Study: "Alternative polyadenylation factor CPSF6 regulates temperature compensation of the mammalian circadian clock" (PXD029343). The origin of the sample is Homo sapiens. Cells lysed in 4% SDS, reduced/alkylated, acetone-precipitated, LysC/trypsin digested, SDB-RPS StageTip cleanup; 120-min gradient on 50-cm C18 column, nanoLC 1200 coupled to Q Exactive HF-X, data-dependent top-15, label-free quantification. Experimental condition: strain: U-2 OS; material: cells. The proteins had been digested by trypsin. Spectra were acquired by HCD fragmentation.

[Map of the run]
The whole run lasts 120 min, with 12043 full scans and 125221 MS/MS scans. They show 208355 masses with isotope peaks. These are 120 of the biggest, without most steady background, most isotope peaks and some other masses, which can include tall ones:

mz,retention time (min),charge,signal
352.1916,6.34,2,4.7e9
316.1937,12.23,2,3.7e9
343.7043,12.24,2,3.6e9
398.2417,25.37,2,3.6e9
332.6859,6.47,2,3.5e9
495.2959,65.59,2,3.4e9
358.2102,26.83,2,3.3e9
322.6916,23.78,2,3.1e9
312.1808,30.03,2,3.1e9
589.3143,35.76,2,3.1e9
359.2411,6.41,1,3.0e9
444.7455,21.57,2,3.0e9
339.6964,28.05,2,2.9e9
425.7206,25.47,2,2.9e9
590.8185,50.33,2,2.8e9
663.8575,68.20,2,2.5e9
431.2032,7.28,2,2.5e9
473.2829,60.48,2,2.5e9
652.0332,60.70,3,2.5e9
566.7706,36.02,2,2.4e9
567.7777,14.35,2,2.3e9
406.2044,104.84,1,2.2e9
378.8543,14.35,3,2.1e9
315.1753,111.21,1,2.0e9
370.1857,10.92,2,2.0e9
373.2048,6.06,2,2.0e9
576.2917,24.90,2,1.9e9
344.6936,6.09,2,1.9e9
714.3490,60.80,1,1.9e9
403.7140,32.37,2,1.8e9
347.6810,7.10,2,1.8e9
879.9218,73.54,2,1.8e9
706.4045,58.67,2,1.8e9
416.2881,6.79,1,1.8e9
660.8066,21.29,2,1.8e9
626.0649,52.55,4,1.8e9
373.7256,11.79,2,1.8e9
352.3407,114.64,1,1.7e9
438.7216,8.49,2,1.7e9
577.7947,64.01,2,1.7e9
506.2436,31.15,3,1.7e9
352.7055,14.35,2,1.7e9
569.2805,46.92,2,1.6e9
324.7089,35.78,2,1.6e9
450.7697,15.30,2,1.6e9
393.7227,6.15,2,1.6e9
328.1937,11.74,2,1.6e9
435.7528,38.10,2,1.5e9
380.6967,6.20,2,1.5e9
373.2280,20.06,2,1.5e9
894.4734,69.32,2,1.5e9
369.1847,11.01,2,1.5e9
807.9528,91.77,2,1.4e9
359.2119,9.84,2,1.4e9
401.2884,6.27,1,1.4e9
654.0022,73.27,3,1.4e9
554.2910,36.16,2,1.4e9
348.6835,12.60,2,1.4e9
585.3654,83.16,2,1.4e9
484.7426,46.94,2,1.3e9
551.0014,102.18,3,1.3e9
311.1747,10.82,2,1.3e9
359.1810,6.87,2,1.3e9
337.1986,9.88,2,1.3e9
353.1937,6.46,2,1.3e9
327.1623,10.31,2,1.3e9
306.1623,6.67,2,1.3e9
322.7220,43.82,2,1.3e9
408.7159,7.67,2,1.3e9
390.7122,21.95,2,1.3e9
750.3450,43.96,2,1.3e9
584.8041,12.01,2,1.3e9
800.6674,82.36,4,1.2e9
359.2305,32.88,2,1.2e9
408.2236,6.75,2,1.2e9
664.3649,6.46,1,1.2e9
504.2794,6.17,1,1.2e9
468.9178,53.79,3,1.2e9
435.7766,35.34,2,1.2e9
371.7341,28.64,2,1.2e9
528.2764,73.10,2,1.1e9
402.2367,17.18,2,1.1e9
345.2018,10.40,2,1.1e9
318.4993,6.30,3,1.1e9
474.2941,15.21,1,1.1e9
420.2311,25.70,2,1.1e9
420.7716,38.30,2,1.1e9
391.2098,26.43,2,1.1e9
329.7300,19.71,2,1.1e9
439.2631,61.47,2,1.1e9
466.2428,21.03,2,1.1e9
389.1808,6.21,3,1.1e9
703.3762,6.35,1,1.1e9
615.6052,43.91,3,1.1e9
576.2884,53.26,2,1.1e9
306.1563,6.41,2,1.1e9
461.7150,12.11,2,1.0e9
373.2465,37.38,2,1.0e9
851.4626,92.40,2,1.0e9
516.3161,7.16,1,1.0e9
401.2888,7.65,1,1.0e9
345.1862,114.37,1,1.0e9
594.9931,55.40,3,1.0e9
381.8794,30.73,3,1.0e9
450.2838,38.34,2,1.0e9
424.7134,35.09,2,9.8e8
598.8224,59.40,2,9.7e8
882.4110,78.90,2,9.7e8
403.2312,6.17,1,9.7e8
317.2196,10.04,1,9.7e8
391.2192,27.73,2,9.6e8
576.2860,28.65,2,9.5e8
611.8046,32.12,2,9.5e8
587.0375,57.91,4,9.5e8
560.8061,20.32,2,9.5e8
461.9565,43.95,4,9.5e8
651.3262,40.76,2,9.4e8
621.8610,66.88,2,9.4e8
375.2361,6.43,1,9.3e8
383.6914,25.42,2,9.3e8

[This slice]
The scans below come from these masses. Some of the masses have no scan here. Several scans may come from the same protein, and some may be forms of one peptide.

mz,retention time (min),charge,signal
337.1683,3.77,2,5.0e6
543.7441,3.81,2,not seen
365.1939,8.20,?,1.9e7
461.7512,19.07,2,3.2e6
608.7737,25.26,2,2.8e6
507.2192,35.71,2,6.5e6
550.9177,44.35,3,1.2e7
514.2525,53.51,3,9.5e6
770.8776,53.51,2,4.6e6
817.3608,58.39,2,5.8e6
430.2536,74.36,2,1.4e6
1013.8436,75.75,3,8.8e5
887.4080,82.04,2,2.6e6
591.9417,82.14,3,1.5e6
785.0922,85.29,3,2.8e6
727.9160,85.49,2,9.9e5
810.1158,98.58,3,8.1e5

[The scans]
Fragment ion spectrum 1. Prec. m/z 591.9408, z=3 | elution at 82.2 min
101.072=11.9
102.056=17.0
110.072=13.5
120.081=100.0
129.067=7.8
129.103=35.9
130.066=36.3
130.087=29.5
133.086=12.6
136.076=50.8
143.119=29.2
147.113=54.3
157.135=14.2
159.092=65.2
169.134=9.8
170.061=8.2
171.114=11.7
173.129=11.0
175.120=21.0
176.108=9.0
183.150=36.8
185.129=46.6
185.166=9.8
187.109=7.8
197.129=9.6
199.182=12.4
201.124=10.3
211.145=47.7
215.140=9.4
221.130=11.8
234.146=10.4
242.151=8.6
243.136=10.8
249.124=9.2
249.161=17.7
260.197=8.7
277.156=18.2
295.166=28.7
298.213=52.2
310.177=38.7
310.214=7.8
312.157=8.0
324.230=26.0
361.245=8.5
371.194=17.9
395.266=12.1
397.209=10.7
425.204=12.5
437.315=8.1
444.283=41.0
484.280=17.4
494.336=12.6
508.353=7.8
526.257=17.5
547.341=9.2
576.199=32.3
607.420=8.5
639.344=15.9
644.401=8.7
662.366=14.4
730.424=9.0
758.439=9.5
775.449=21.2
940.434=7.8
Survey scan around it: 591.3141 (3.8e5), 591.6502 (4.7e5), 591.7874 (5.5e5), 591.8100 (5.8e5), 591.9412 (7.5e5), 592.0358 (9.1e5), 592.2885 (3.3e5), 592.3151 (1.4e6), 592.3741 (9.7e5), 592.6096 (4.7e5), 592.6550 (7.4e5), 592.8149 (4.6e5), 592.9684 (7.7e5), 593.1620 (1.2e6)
Peptide call: SAM[+15.9949]QSVVDDWIESYK, probability 0.90
Peak annotations: 101.072 [Q immonium]; 102.056 [E immonium]; 129.103 [y1-18]; 130.087 [y1-17]; 136.076 [Y immonium]; 147.113 [y1]; 159.092 [W immonium]; 310.177 [y2]; 397.209 [y3]; 526.257 [y4]; 639.344 [y5]; 940.434 [y7]

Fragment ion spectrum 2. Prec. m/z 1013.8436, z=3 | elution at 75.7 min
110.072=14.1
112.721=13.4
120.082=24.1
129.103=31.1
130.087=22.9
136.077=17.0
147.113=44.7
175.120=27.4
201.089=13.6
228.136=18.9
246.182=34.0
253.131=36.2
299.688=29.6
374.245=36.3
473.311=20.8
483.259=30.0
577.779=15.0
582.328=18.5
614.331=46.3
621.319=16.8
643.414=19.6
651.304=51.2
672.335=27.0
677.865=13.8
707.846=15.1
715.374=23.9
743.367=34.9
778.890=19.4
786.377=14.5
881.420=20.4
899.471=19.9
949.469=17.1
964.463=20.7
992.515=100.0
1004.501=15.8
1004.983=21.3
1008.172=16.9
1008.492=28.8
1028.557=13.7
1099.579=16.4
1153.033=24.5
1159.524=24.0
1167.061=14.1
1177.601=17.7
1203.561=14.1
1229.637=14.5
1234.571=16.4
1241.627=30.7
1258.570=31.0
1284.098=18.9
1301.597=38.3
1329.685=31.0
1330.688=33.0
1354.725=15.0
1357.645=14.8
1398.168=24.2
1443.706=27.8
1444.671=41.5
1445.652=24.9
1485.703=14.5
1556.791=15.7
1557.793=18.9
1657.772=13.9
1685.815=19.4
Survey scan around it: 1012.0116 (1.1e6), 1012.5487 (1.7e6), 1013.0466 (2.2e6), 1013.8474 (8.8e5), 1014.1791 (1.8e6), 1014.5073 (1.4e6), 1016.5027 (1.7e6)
Peptide call: RLEASDGGLDSAELAAELGM[+15.9949]EHQAVVGAVK, probability 0.99
Peak annotations: 110.072 [H immonium]; 129.103 [y1-18]; 130.087 [y1-17]; 147.113 [y1]; 228.136 [internal GGL]; 246.182 [y2]; 374.245 [y4]; 473.311 [y5]; 577.779 [b12-18(2+)]; 621.319 [y12(2+)]; 643.414 [y7]; 651.304 [b13(2+)]; 672.335 [b6]; 677.865 [y13(2+)]; 707.846 [b14(2+)]; 743.367 [b15(2+)]; 778.890 [b16(2+)]; 786.377 [b8]; 899.471 [b9]; 992.515 [precursor-64(3+)]; 1004.501 [y20-18(2+)]; 1008.172 [precursor-17(3+)]; 1234.571 [b24(2+)]; 1241.627 [y12]; 1284.098 [b25(2+)]; 1301.597 [b13]; 1354.725 [y13]; 1485.703 [b15]; 1685.815 [b17]

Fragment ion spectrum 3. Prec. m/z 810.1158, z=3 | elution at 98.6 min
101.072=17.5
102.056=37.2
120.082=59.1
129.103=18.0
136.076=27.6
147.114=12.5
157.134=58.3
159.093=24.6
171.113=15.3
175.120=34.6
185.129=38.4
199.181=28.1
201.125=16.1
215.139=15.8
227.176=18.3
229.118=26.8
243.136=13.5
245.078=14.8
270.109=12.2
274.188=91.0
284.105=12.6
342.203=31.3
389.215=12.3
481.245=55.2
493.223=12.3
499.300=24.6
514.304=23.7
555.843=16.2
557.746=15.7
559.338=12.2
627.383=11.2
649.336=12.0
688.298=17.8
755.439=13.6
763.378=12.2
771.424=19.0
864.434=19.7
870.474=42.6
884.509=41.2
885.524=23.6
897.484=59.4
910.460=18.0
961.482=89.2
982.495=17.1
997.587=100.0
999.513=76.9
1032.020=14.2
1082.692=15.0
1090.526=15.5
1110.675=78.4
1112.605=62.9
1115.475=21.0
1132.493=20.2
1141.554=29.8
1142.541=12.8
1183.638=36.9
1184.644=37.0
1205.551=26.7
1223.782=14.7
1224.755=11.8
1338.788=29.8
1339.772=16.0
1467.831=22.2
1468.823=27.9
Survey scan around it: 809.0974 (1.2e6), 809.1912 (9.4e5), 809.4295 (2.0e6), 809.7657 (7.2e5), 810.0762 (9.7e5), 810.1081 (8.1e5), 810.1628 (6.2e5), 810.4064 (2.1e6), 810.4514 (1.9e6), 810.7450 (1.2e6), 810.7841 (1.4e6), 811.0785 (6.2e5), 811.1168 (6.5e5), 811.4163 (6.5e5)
Peptide call: ALFARPDLLLLDEPTNM[+15.9949]LDVR, probability 0.90
Peak annotations: 102.056 [E immonium]; 120.082 [F immonium]; 157.134 [a2]; 175.120 [y1]; 185.129 [b2]; 199.181 [internal LL-28]; 201.125 [internal DL-28]; 227.176 [internal LL]; 229.118 [internal DL]; 245.078 [internal DE]; 274.188 [y2]; 342.203 [internal DLL]; 389.215 [y3]; 481.245 [y8(2+)]; 499.300 [b9(2+)]; 555.843 [b10(2+)]; 559.338 [b5]; 649.336 [y5]; 688.298 [internal PTNM[+15.9949]LD]; 763.378 [y6]; 771.424 [b7]; 864.434 [y7]; 884.509 [b8]; 897.484 [y8-64]; 961.482 [y8]; 997.587 [b9]; 1090.526 [y9]; 1110.675 [b10]; 1141.554 [y10-64]; 1205.551 [y10]; 1338.788 [b12]; 1467.831 [b13]; 1468.823 [b13 isotope]

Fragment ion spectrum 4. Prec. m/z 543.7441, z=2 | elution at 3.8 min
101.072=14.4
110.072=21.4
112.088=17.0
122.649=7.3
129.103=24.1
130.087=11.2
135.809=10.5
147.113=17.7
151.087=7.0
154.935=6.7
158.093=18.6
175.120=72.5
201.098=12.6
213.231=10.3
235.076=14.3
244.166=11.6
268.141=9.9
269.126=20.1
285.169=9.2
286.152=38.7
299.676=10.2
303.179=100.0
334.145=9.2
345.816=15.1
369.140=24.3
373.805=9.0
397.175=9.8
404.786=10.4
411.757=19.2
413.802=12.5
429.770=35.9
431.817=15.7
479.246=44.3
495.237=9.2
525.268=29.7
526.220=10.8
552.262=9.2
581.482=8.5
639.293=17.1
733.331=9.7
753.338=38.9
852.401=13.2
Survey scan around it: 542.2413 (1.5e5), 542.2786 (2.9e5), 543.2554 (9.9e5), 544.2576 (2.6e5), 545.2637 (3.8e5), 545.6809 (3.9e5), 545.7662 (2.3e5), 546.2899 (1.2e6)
Peptide call: M[+15.9949]SVNSGSSSSK, probability 0.99
Peak annotations: 129.103 [y1-18]; 130.087 [y1-17]; 147.113 [y1]; 235.076 [b2]; 334.145 [b3]; 495.237 [y5]; 552.262 [y6]; 639.293 [y7]; 753.338 [y8]; 852.401 [y9]

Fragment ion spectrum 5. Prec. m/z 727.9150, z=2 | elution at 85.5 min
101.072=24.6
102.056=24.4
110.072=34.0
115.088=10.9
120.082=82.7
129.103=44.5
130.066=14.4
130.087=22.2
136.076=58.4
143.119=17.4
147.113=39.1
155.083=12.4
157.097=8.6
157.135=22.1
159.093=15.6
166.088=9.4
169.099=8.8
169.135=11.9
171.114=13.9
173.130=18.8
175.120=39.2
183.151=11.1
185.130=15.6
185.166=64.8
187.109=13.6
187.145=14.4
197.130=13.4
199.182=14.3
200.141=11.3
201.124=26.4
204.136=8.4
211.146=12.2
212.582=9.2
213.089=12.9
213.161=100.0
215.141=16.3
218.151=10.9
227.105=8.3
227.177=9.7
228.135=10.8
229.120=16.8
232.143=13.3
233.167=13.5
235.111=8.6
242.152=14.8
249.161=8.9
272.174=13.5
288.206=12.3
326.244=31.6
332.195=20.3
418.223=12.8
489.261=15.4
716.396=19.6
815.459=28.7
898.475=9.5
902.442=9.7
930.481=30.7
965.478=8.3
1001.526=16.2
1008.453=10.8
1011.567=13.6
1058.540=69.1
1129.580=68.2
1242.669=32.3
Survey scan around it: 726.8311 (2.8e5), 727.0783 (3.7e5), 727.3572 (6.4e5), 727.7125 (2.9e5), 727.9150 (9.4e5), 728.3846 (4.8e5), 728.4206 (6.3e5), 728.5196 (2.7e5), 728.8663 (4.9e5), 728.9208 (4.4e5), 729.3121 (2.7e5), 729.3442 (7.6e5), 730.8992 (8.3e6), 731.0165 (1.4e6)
Peptide call: VLLAGADVNLAWGR, probability 0.99
Peak annotations: 159.093 [W immonium]; 175.120 [y1]; 185.166 [a2]; 213.161 [b2]; 232.143 [y2]; 242.152 [internal LAG]; 326.244 [b3]; 418.223 [y3]; 489.261 [y4]; 716.396 [y6]; 815.459 [y7]; 930.481 [y8]; 1001.526 [y9]; 1058.540 [y10]; 1129.580 [y11]; 1242.669 [y12]

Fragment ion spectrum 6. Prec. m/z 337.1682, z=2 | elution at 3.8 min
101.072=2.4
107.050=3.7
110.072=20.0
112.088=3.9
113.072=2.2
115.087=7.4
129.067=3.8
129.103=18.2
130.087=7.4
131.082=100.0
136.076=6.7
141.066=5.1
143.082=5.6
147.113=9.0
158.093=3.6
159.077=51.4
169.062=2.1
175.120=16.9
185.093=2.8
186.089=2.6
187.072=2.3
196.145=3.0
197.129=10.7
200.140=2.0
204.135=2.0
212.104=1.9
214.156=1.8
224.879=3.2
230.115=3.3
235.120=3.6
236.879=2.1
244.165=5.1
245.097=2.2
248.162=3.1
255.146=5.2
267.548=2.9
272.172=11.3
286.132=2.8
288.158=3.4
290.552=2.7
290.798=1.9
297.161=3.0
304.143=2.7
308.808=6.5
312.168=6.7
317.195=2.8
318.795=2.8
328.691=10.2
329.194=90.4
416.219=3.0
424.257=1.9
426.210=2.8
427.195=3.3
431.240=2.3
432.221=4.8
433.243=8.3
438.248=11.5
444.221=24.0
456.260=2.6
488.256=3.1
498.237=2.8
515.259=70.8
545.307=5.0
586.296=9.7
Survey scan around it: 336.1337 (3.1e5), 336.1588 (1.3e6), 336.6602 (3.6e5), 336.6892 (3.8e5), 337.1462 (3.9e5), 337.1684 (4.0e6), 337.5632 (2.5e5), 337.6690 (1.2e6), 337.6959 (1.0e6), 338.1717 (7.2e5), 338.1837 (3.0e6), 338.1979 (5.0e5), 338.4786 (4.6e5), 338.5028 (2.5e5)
Peptide call: SAADGPR, probability 0.99
Peak annotations: 112.088 [R-17 immonium]; 115.087 [internal AA-28]; 131.082 [a2]; 141.066 [b2-18]; 143.082 [internal AA]; 158.093 [y1-17]; 159.077 [b2]; 175.120 [y1]; 187.072 [internal AD]; 212.104 [b3-18]; 230.115 [b3]; 255.146 [y2-17]; 272.172 [y2]; 312.168 [y3-17]; 329.194 [y3]; 426.210 [y4-18]; 427.195 [y4-17]; 444.221 [y4]; 498.237 [y5-17]; 515.259 [y5]; 586.296 [y6]

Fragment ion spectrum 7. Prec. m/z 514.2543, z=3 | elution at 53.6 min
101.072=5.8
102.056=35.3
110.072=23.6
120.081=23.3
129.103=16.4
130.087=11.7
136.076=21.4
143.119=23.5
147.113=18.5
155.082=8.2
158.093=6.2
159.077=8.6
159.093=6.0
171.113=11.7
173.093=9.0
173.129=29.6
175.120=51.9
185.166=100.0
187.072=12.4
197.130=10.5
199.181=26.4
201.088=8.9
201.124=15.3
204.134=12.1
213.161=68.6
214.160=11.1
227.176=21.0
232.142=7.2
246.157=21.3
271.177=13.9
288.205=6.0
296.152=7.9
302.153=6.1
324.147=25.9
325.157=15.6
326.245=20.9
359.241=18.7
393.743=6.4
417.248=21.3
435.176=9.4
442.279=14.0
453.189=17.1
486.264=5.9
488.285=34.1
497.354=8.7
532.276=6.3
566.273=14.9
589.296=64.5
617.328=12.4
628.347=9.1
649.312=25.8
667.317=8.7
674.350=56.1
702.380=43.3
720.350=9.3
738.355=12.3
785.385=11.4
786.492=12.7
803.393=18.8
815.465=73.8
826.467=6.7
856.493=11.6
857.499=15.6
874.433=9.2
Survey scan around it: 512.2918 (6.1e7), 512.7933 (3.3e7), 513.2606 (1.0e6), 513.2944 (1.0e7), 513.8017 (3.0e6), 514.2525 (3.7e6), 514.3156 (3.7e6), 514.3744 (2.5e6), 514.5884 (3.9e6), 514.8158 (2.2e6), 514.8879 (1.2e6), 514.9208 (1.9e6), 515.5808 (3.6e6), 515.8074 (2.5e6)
Peptide call: HWELTAEGEEIAR, probability 0.99
Peak annotations: 102.056 [E immonium]; 110.072 [H immonium]; 158.093 [y1-17]; 159.093 [W immonium]; 175.120 [y1]; 246.157 [y2]; 296.152 [a2]; 324.147 [b2]; 325.157 [b5-18(2+)]; 359.241 [y3]; 435.176 [b3-18]; 453.189 [b3]; 488.285 [y4]; 566.273 [b4]; 617.328 [y5]; 649.312 [b5-18]; 667.317 [b5]; 674.350 [y6]; 720.350 [b6-18]; 738.355 [b6]; 785.385 [y7-18]; 803.393 [y7]; 874.433 [y8]

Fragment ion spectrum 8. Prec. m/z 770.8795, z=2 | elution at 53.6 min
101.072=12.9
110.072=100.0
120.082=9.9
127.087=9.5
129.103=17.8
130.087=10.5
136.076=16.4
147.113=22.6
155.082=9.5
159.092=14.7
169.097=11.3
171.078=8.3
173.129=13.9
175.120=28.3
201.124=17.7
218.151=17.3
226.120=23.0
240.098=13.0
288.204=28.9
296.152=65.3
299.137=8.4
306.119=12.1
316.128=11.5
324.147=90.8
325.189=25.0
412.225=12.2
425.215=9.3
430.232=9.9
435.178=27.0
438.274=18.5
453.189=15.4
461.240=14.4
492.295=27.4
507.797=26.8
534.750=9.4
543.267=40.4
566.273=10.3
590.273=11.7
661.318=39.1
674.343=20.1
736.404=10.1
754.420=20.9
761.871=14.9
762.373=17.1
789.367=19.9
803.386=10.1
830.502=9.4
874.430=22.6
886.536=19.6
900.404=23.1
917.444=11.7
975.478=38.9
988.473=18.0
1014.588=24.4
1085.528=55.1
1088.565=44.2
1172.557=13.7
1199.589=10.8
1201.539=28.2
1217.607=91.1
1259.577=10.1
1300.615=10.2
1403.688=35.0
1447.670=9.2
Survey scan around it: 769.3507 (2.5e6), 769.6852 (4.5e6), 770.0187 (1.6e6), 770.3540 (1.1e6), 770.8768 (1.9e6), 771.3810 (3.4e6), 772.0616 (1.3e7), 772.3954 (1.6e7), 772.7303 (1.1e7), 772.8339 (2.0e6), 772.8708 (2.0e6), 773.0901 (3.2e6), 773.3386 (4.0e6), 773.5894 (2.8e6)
The same neutral mass as scan 7, in a different charge state and at about the same time. Recurring here: scan 7's b2, b3, b4, y1, y6, y7 and y8.
Peptide call: HWELTAEGEEIAR, probability 0.99
Peak annotations: 110.072 [H immonium]; 159.092 [W immonium]; 175.120 [y1]; 296.152 [a2]; 316.128 [internal WE]; 324.147 [b2]; 435.178 [b3-18]; 453.189 [b3]; 566.273 [b4]; 674.343 [y6]; 761.871 [precursor-18(2+)]; 762.373 [precursor-18(2+) isotope]; 803.386 [y7]; 874.430 [y8]; 975.478 [y9]; 1088.565 [y10]; 1199.589 [y11-18]; 1217.607 [y11]; 1403.688 [y12]

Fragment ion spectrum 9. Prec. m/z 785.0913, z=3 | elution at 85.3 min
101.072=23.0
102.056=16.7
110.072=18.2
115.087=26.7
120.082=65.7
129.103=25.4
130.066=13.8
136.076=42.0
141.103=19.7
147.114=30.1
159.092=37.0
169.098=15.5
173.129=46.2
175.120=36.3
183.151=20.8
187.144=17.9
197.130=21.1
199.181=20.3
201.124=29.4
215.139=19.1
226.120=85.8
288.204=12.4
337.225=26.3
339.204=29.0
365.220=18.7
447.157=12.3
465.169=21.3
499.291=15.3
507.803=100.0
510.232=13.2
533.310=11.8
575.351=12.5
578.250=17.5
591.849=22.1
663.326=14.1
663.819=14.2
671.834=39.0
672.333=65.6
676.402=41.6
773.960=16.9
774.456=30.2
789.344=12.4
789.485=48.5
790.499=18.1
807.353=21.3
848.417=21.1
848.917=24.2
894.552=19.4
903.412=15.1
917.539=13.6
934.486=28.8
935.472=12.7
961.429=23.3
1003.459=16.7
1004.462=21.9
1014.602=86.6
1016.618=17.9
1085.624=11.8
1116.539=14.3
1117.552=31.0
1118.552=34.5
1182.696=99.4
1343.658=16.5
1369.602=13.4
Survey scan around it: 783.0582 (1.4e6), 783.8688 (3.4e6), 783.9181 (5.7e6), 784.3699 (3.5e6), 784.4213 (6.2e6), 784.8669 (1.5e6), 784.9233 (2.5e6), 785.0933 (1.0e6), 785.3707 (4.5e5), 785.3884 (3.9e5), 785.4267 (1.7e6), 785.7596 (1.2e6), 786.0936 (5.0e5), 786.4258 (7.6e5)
Peptide call: TDTM[+15.9949]IQTPGPLPAPQLTSTVLR, probability 0.99
Peak annotations: 101.072 [Q immonium]; 175.120 [y1]; 288.204 [y2]; 339.204 [internal PQL]; 365.220 [internal PGPL]; 447.157 [b4-18]; 465.169 [b4]; 499.291 [y9-17(2+)]; 507.803 [y9(2+)]; 533.310 [internal PGPLPA]; 575.351 [y5]; 578.250 [b5]; 591.849 [y11(2+)]; 676.402 [y6]; 773.960 [y15(2+)]; 774.456 [y15(2+) isotope]; 789.344 [b7-18]; 789.485 [y7]; 807.353 [b7]; 917.539 [y8]; 961.429 [b9]; 1014.602 [y9]; 1085.624 [y10]; 1182.696 [y11]

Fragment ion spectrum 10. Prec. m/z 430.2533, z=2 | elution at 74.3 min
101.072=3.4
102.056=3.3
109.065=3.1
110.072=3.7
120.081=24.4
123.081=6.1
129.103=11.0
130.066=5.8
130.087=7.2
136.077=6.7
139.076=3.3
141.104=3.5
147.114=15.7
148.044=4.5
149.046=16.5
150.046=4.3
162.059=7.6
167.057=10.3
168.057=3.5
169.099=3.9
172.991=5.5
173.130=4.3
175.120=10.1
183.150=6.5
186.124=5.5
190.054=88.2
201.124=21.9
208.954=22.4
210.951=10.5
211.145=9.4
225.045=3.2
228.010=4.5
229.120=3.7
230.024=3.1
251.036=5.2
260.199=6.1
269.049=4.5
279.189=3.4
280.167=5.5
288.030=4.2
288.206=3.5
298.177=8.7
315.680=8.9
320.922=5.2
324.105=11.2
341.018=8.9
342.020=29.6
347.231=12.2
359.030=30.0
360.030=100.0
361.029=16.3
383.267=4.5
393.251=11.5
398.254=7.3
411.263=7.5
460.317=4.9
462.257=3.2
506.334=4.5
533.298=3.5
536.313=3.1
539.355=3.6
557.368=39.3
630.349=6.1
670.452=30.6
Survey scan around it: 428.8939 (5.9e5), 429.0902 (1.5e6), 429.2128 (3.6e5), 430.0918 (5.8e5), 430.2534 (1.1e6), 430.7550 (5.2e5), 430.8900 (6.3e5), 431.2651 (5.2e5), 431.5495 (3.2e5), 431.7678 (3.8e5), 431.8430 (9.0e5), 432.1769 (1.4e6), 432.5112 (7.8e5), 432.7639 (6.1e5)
Peptide call: [+42.0106]-M[+15.9949]LPLSIK, probability 0.99
Peak annotations: 129.103 [y1-18]; 130.087 [y1-17]; 147.114 [y1]; 162.059 [a1]; 190.054 [b1]; 260.199 [y2]; 279.189 [y5(2+)]; 280.167 [internal PLS-18]; 298.177 [internal PLS]; 347.231 [y3]; 398.254 [precursor-64(2+)]; 411.263 [internal LPLS]; 460.317 [y4]; 536.313 [b5-64]; 539.355 [y5-18]; 557.368 [y5]; 670.452 [y6]

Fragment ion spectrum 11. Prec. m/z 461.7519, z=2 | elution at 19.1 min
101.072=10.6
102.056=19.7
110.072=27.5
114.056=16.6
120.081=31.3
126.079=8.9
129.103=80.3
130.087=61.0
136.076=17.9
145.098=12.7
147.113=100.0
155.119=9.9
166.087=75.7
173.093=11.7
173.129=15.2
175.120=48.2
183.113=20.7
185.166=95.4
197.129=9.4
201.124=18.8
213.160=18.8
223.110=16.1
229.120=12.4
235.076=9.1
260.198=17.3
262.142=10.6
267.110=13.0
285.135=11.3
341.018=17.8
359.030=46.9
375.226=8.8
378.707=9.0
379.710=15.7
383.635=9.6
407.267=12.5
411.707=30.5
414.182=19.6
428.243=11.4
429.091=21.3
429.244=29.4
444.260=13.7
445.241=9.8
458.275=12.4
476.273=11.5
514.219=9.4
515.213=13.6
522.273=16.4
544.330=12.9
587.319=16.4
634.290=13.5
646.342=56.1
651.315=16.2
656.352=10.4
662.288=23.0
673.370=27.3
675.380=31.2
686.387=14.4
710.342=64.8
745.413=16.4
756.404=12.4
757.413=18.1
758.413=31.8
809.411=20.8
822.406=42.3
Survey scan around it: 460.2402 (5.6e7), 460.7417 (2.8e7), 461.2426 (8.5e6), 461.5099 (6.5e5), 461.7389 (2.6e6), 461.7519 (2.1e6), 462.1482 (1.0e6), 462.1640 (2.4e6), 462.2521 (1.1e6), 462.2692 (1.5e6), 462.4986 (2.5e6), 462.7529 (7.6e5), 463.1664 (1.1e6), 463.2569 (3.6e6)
Peptide call: IVSM[+15.9949]TLDK, probability 0.99
Peak annotations: 129.103 [y1-18]; 130.087 [y1-17]; 147.113 [y1]; 185.166 [a2]; 213.160 [b2]; 262.142 [y2]; 375.226 [y3]; 476.273 [y4]; 646.342 [y6-64]; 710.342 [y6]; 745.413 [y7-64]; 809.411 [y7]

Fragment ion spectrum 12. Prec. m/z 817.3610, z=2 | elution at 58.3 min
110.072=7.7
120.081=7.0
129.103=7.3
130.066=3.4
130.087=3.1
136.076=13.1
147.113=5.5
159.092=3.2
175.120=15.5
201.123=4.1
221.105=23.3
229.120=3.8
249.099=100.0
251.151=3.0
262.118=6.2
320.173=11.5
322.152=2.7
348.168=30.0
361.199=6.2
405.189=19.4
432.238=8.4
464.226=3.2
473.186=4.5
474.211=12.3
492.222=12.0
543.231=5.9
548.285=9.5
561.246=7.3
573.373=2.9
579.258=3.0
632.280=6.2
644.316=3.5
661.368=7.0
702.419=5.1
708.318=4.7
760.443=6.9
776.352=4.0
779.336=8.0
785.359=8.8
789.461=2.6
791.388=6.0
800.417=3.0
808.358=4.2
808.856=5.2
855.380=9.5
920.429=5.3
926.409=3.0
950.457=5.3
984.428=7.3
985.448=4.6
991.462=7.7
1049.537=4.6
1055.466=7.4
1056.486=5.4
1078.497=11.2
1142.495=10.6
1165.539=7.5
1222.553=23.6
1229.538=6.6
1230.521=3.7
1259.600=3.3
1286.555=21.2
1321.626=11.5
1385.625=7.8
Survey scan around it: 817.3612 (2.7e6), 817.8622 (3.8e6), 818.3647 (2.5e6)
Peptide call: [-17.0265]-QHVGSSAEFM[+15.9949]EAWR, probability 0.99
Peak annotations: 110.072 [H immonium]; 120.081 [F immonium]; 159.092 [W immonium]; 175.120 [y1]; 221.105 [a2]; 249.099 [b2]; 320.173 [a3]; 348.168 [b3]; 361.199 [y2]; 405.189 [b4]; 432.238 [y3]; 464.226 [a5]; 474.211 [b5-18]; 492.222 [b5]; 561.246 [b6-18]; 579.258 [b6]; 632.280 [b7-18]; 644.316 [y5-64]; 708.318 [y5]; 779.336 [b8]; 785.359 [precursor-64(2+)]; 791.388 [y6-64]; 808.358 [precursor-18(2+)]; 808.856 [precursor-17(2+)]; 855.380 [y6]; 920.429 [y7-64]; 926.409 [b9]; 984.428 [y7]; 991.462 [y8-64]; 1055.466 [y8]; 1078.497 [y9-64]; 1142.495 [y9]; 1165.539 [y10-64]; 1222.553 [y11-64]; 1229.538 [y10]; 1286.555 [y11]; 1321.626 [y12-64]; 1385.625 [y12]

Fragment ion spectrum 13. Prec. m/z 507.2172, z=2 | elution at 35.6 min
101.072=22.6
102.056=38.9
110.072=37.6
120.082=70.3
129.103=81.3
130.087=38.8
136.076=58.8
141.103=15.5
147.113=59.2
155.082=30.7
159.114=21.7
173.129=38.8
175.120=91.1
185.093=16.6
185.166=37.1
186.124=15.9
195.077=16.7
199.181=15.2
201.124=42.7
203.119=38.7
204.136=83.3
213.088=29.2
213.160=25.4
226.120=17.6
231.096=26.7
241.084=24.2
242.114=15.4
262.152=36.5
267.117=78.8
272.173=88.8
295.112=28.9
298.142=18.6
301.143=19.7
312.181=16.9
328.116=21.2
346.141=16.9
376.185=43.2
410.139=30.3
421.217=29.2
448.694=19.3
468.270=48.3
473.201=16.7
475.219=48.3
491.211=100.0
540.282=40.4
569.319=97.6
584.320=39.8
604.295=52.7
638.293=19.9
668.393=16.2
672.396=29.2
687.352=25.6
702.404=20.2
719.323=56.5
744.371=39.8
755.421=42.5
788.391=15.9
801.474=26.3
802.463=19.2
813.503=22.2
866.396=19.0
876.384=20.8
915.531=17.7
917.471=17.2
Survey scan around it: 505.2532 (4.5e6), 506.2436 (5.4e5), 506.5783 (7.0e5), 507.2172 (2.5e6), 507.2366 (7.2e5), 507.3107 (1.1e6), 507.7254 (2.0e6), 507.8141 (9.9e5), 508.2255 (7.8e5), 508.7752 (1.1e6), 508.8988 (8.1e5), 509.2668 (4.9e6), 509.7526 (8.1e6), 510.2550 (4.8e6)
Peptide call: M[+15.9949]FDLN[+0.9840]GDGK, probability 0.99
Peak annotations: 120.082 [F immonium]; 129.103 [y1-18]; 130.087 [y1-17]; 147.113 [y1]; 186.124 [y2-18]; 204.136 [y2]; 267.117 [a2]; 295.112 [b2]; 346.141 [b3-64]; 376.185 [y4]; 410.139 [b3]; 473.201 [y5-18]; 475.219 [precursor-64(2+)]; 491.211 [y5]; 604.295 [y6]; 719.323 [y7]; 866.396 [y8]

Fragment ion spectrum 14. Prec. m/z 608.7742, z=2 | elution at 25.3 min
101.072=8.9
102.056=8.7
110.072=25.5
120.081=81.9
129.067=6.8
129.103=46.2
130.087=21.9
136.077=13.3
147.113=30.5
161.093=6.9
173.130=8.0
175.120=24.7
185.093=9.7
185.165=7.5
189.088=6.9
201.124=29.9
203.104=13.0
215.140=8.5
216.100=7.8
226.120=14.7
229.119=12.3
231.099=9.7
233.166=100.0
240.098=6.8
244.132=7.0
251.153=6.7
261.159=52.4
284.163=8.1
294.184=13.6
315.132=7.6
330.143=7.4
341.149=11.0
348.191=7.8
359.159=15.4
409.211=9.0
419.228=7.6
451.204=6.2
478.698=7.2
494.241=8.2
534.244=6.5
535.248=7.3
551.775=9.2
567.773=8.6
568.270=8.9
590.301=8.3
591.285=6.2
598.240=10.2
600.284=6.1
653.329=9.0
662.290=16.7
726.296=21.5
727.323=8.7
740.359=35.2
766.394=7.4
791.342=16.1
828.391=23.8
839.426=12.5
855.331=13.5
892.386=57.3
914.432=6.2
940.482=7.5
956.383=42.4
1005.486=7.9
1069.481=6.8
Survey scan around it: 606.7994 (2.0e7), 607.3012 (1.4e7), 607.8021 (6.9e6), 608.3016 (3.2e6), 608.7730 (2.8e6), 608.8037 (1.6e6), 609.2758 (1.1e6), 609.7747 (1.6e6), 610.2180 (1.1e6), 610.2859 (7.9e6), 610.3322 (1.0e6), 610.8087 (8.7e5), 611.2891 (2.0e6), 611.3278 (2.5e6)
Peptide call: FLTEQM[+15.9949]M[+15.9949]ER, probability 0.99
Peak annotations: 101.072 [Q immonium]; 102.056 [E immonium]; 120.081 [F immonium]; 175.120 [y1]; 233.166 [a2]; 261.159 [b2]; 341.149 [internal TEQ-18]; 359.159 [internal TEQ]; 451.204 [y3]; 478.698 [y7(2+)]; 535.248 [y8(2+)]; 598.240 [y4]; 726.296 [y5]; 791.342 [y6-64]; 855.331 [y6]; 892.386 [y7-64]; 956.383 [y7]; 1069.481 [y8]

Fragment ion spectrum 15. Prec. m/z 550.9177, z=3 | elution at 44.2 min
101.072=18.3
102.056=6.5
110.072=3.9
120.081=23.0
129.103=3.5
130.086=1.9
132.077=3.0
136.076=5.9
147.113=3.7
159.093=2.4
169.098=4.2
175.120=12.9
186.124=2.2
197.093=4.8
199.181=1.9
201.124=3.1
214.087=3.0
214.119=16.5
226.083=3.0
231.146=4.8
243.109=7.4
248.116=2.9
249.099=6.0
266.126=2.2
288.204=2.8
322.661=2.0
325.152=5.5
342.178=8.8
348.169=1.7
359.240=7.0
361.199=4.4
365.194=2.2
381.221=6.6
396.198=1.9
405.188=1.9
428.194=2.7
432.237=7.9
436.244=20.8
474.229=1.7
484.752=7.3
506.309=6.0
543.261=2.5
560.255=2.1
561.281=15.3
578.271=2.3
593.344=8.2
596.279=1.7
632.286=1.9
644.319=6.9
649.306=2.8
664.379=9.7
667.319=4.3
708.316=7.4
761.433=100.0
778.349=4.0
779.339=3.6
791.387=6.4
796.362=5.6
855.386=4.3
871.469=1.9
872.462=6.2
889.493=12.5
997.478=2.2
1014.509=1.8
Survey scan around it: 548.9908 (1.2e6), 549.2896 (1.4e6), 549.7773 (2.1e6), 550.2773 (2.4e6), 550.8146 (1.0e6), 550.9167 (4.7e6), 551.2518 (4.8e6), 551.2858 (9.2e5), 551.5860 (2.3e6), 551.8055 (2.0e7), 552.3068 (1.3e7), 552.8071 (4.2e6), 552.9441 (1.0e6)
Compared with scan 12, the neutral mass is about 17.02 Da heavier. Shared peaks include scan 12's y1, y2, y3, y5 and y6. Shifted by that mass: scan 12's b2 to 266.126, b3 to 365.194, b6 to 596.279, b8 to 796.362.
Peptide call: QHVGSSAEFM[+15.9949]EAWR, probability 0.99
Peak annotations: 101.072 [a1]; 102.056 [E immonium]; 110.072 [H immonium]; 120.081 [F immonium]; 159.093 [W immonium]; 175.120 [y1]; 248.116 [b2-18]; 249.099 [b2-17]; 266.126 [b2]; 348.169 [b3-17]; 361.199 [y2]; 365.194 [b3]; 396.198 [y6-64(2+)]; 405.188 [b4-17]; 428.194 [y6(2+)]; 432.237 [y3]; 561.281 [y4]; 578.271 [b6-18]; 596.279 [b6]; 644.319 [y5-64]; 649.306 [b7-18]; 667.319 [b7]; 708.316 [y5]; 778.349 [b8-18]; 779.339 [b8-17]; 791.387 [y6-64]; 796.362 [b8]; 855.386 [y6]
Probable second peptide in the scan: VNQPASFAIR [z=2] - 214.119 [b2]; 288.204 [y2]; 342.178 [b3]; 359.240 [y3]; 506.309 [y4]; 593.344 [y5]; 664.379 [y6]; 761.433 [y7]; 889.493 [y8]

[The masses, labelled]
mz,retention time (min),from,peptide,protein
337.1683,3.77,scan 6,SAADGPR,FARSA
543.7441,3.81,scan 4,M[+15.9949]SVNSGSSSSK,STAG1
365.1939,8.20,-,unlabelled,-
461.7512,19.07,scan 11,IVSM[+15.9949]TLDK,STAG1 (or a close relative)
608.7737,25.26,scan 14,FLTEQM[+15.9949]M[+15.9949]ER,STAG1
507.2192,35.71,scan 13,M[+15.9949]FDLN[+0.9840]GDGK,CALB2
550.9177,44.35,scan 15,QHVGSSAEFM[+15.9949]EAWR,CALB2
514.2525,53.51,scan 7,HWELTAEGEEIAR,FARSA
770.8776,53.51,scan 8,HWELTAEGEEIAR,FARSA
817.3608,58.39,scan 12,[-17.0265]-QHVGSSAEFM[+15.9949]EAWR,CALB2
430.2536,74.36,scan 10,[+42.0106]-M[+15.9949]LPLSIK,SLC30A7
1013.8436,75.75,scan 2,RLEASDGGLDSAELAAELGM[+15.9949]EHQAVVGAVK,FARSA
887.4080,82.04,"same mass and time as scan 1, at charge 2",SAM[+15.9949]QSVVDDWIESYK,STAG1 (or a close relative)
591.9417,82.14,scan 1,SAM[+15.9949]QSVVDDWIESYK,STAG1 (or a close relative)
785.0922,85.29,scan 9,TDTM[+15.9949]IQTPGPLPAPQLTSTVLR,STAG1
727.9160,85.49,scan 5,VLLAGADVNLAWGR,ABCF3
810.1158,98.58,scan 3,ALFARPDLLLLDEPTNM[+15.9949]LDVR,ABCF3

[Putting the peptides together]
- Scans 1, 4, 9, 11 and 14: 5 peptides of Cohesin subunit SA-1 (STAG1, Q8WVM7). These scans cover residues 96-110, 378-385, 1029-1037, 1061-1071 and 1102-1123 of its 1258 residues. 2 of the peptides could also come from a close relative.
- Scans 2, 6, 7 and 8: 3 peptides of Phenylalanine--tRNA ligase alpha subunit (FARSA, Q9Y285). These scans cover residues 13-42, 60-72 and 118-124 of its 508 residues.
- Scans 3 and 5: 2 peptides of ATP-binding cassette sub-family F member 3 (ABCF3, Q9NUQ8). These scans cover residues 191-204 and 341-361 of its 709 residues.
- Scans 12, 13 and 15: 2 peptides of Calretinin (CALB2, P22676). These scans cover residues 104-117 and 162-170 of its 271 residues.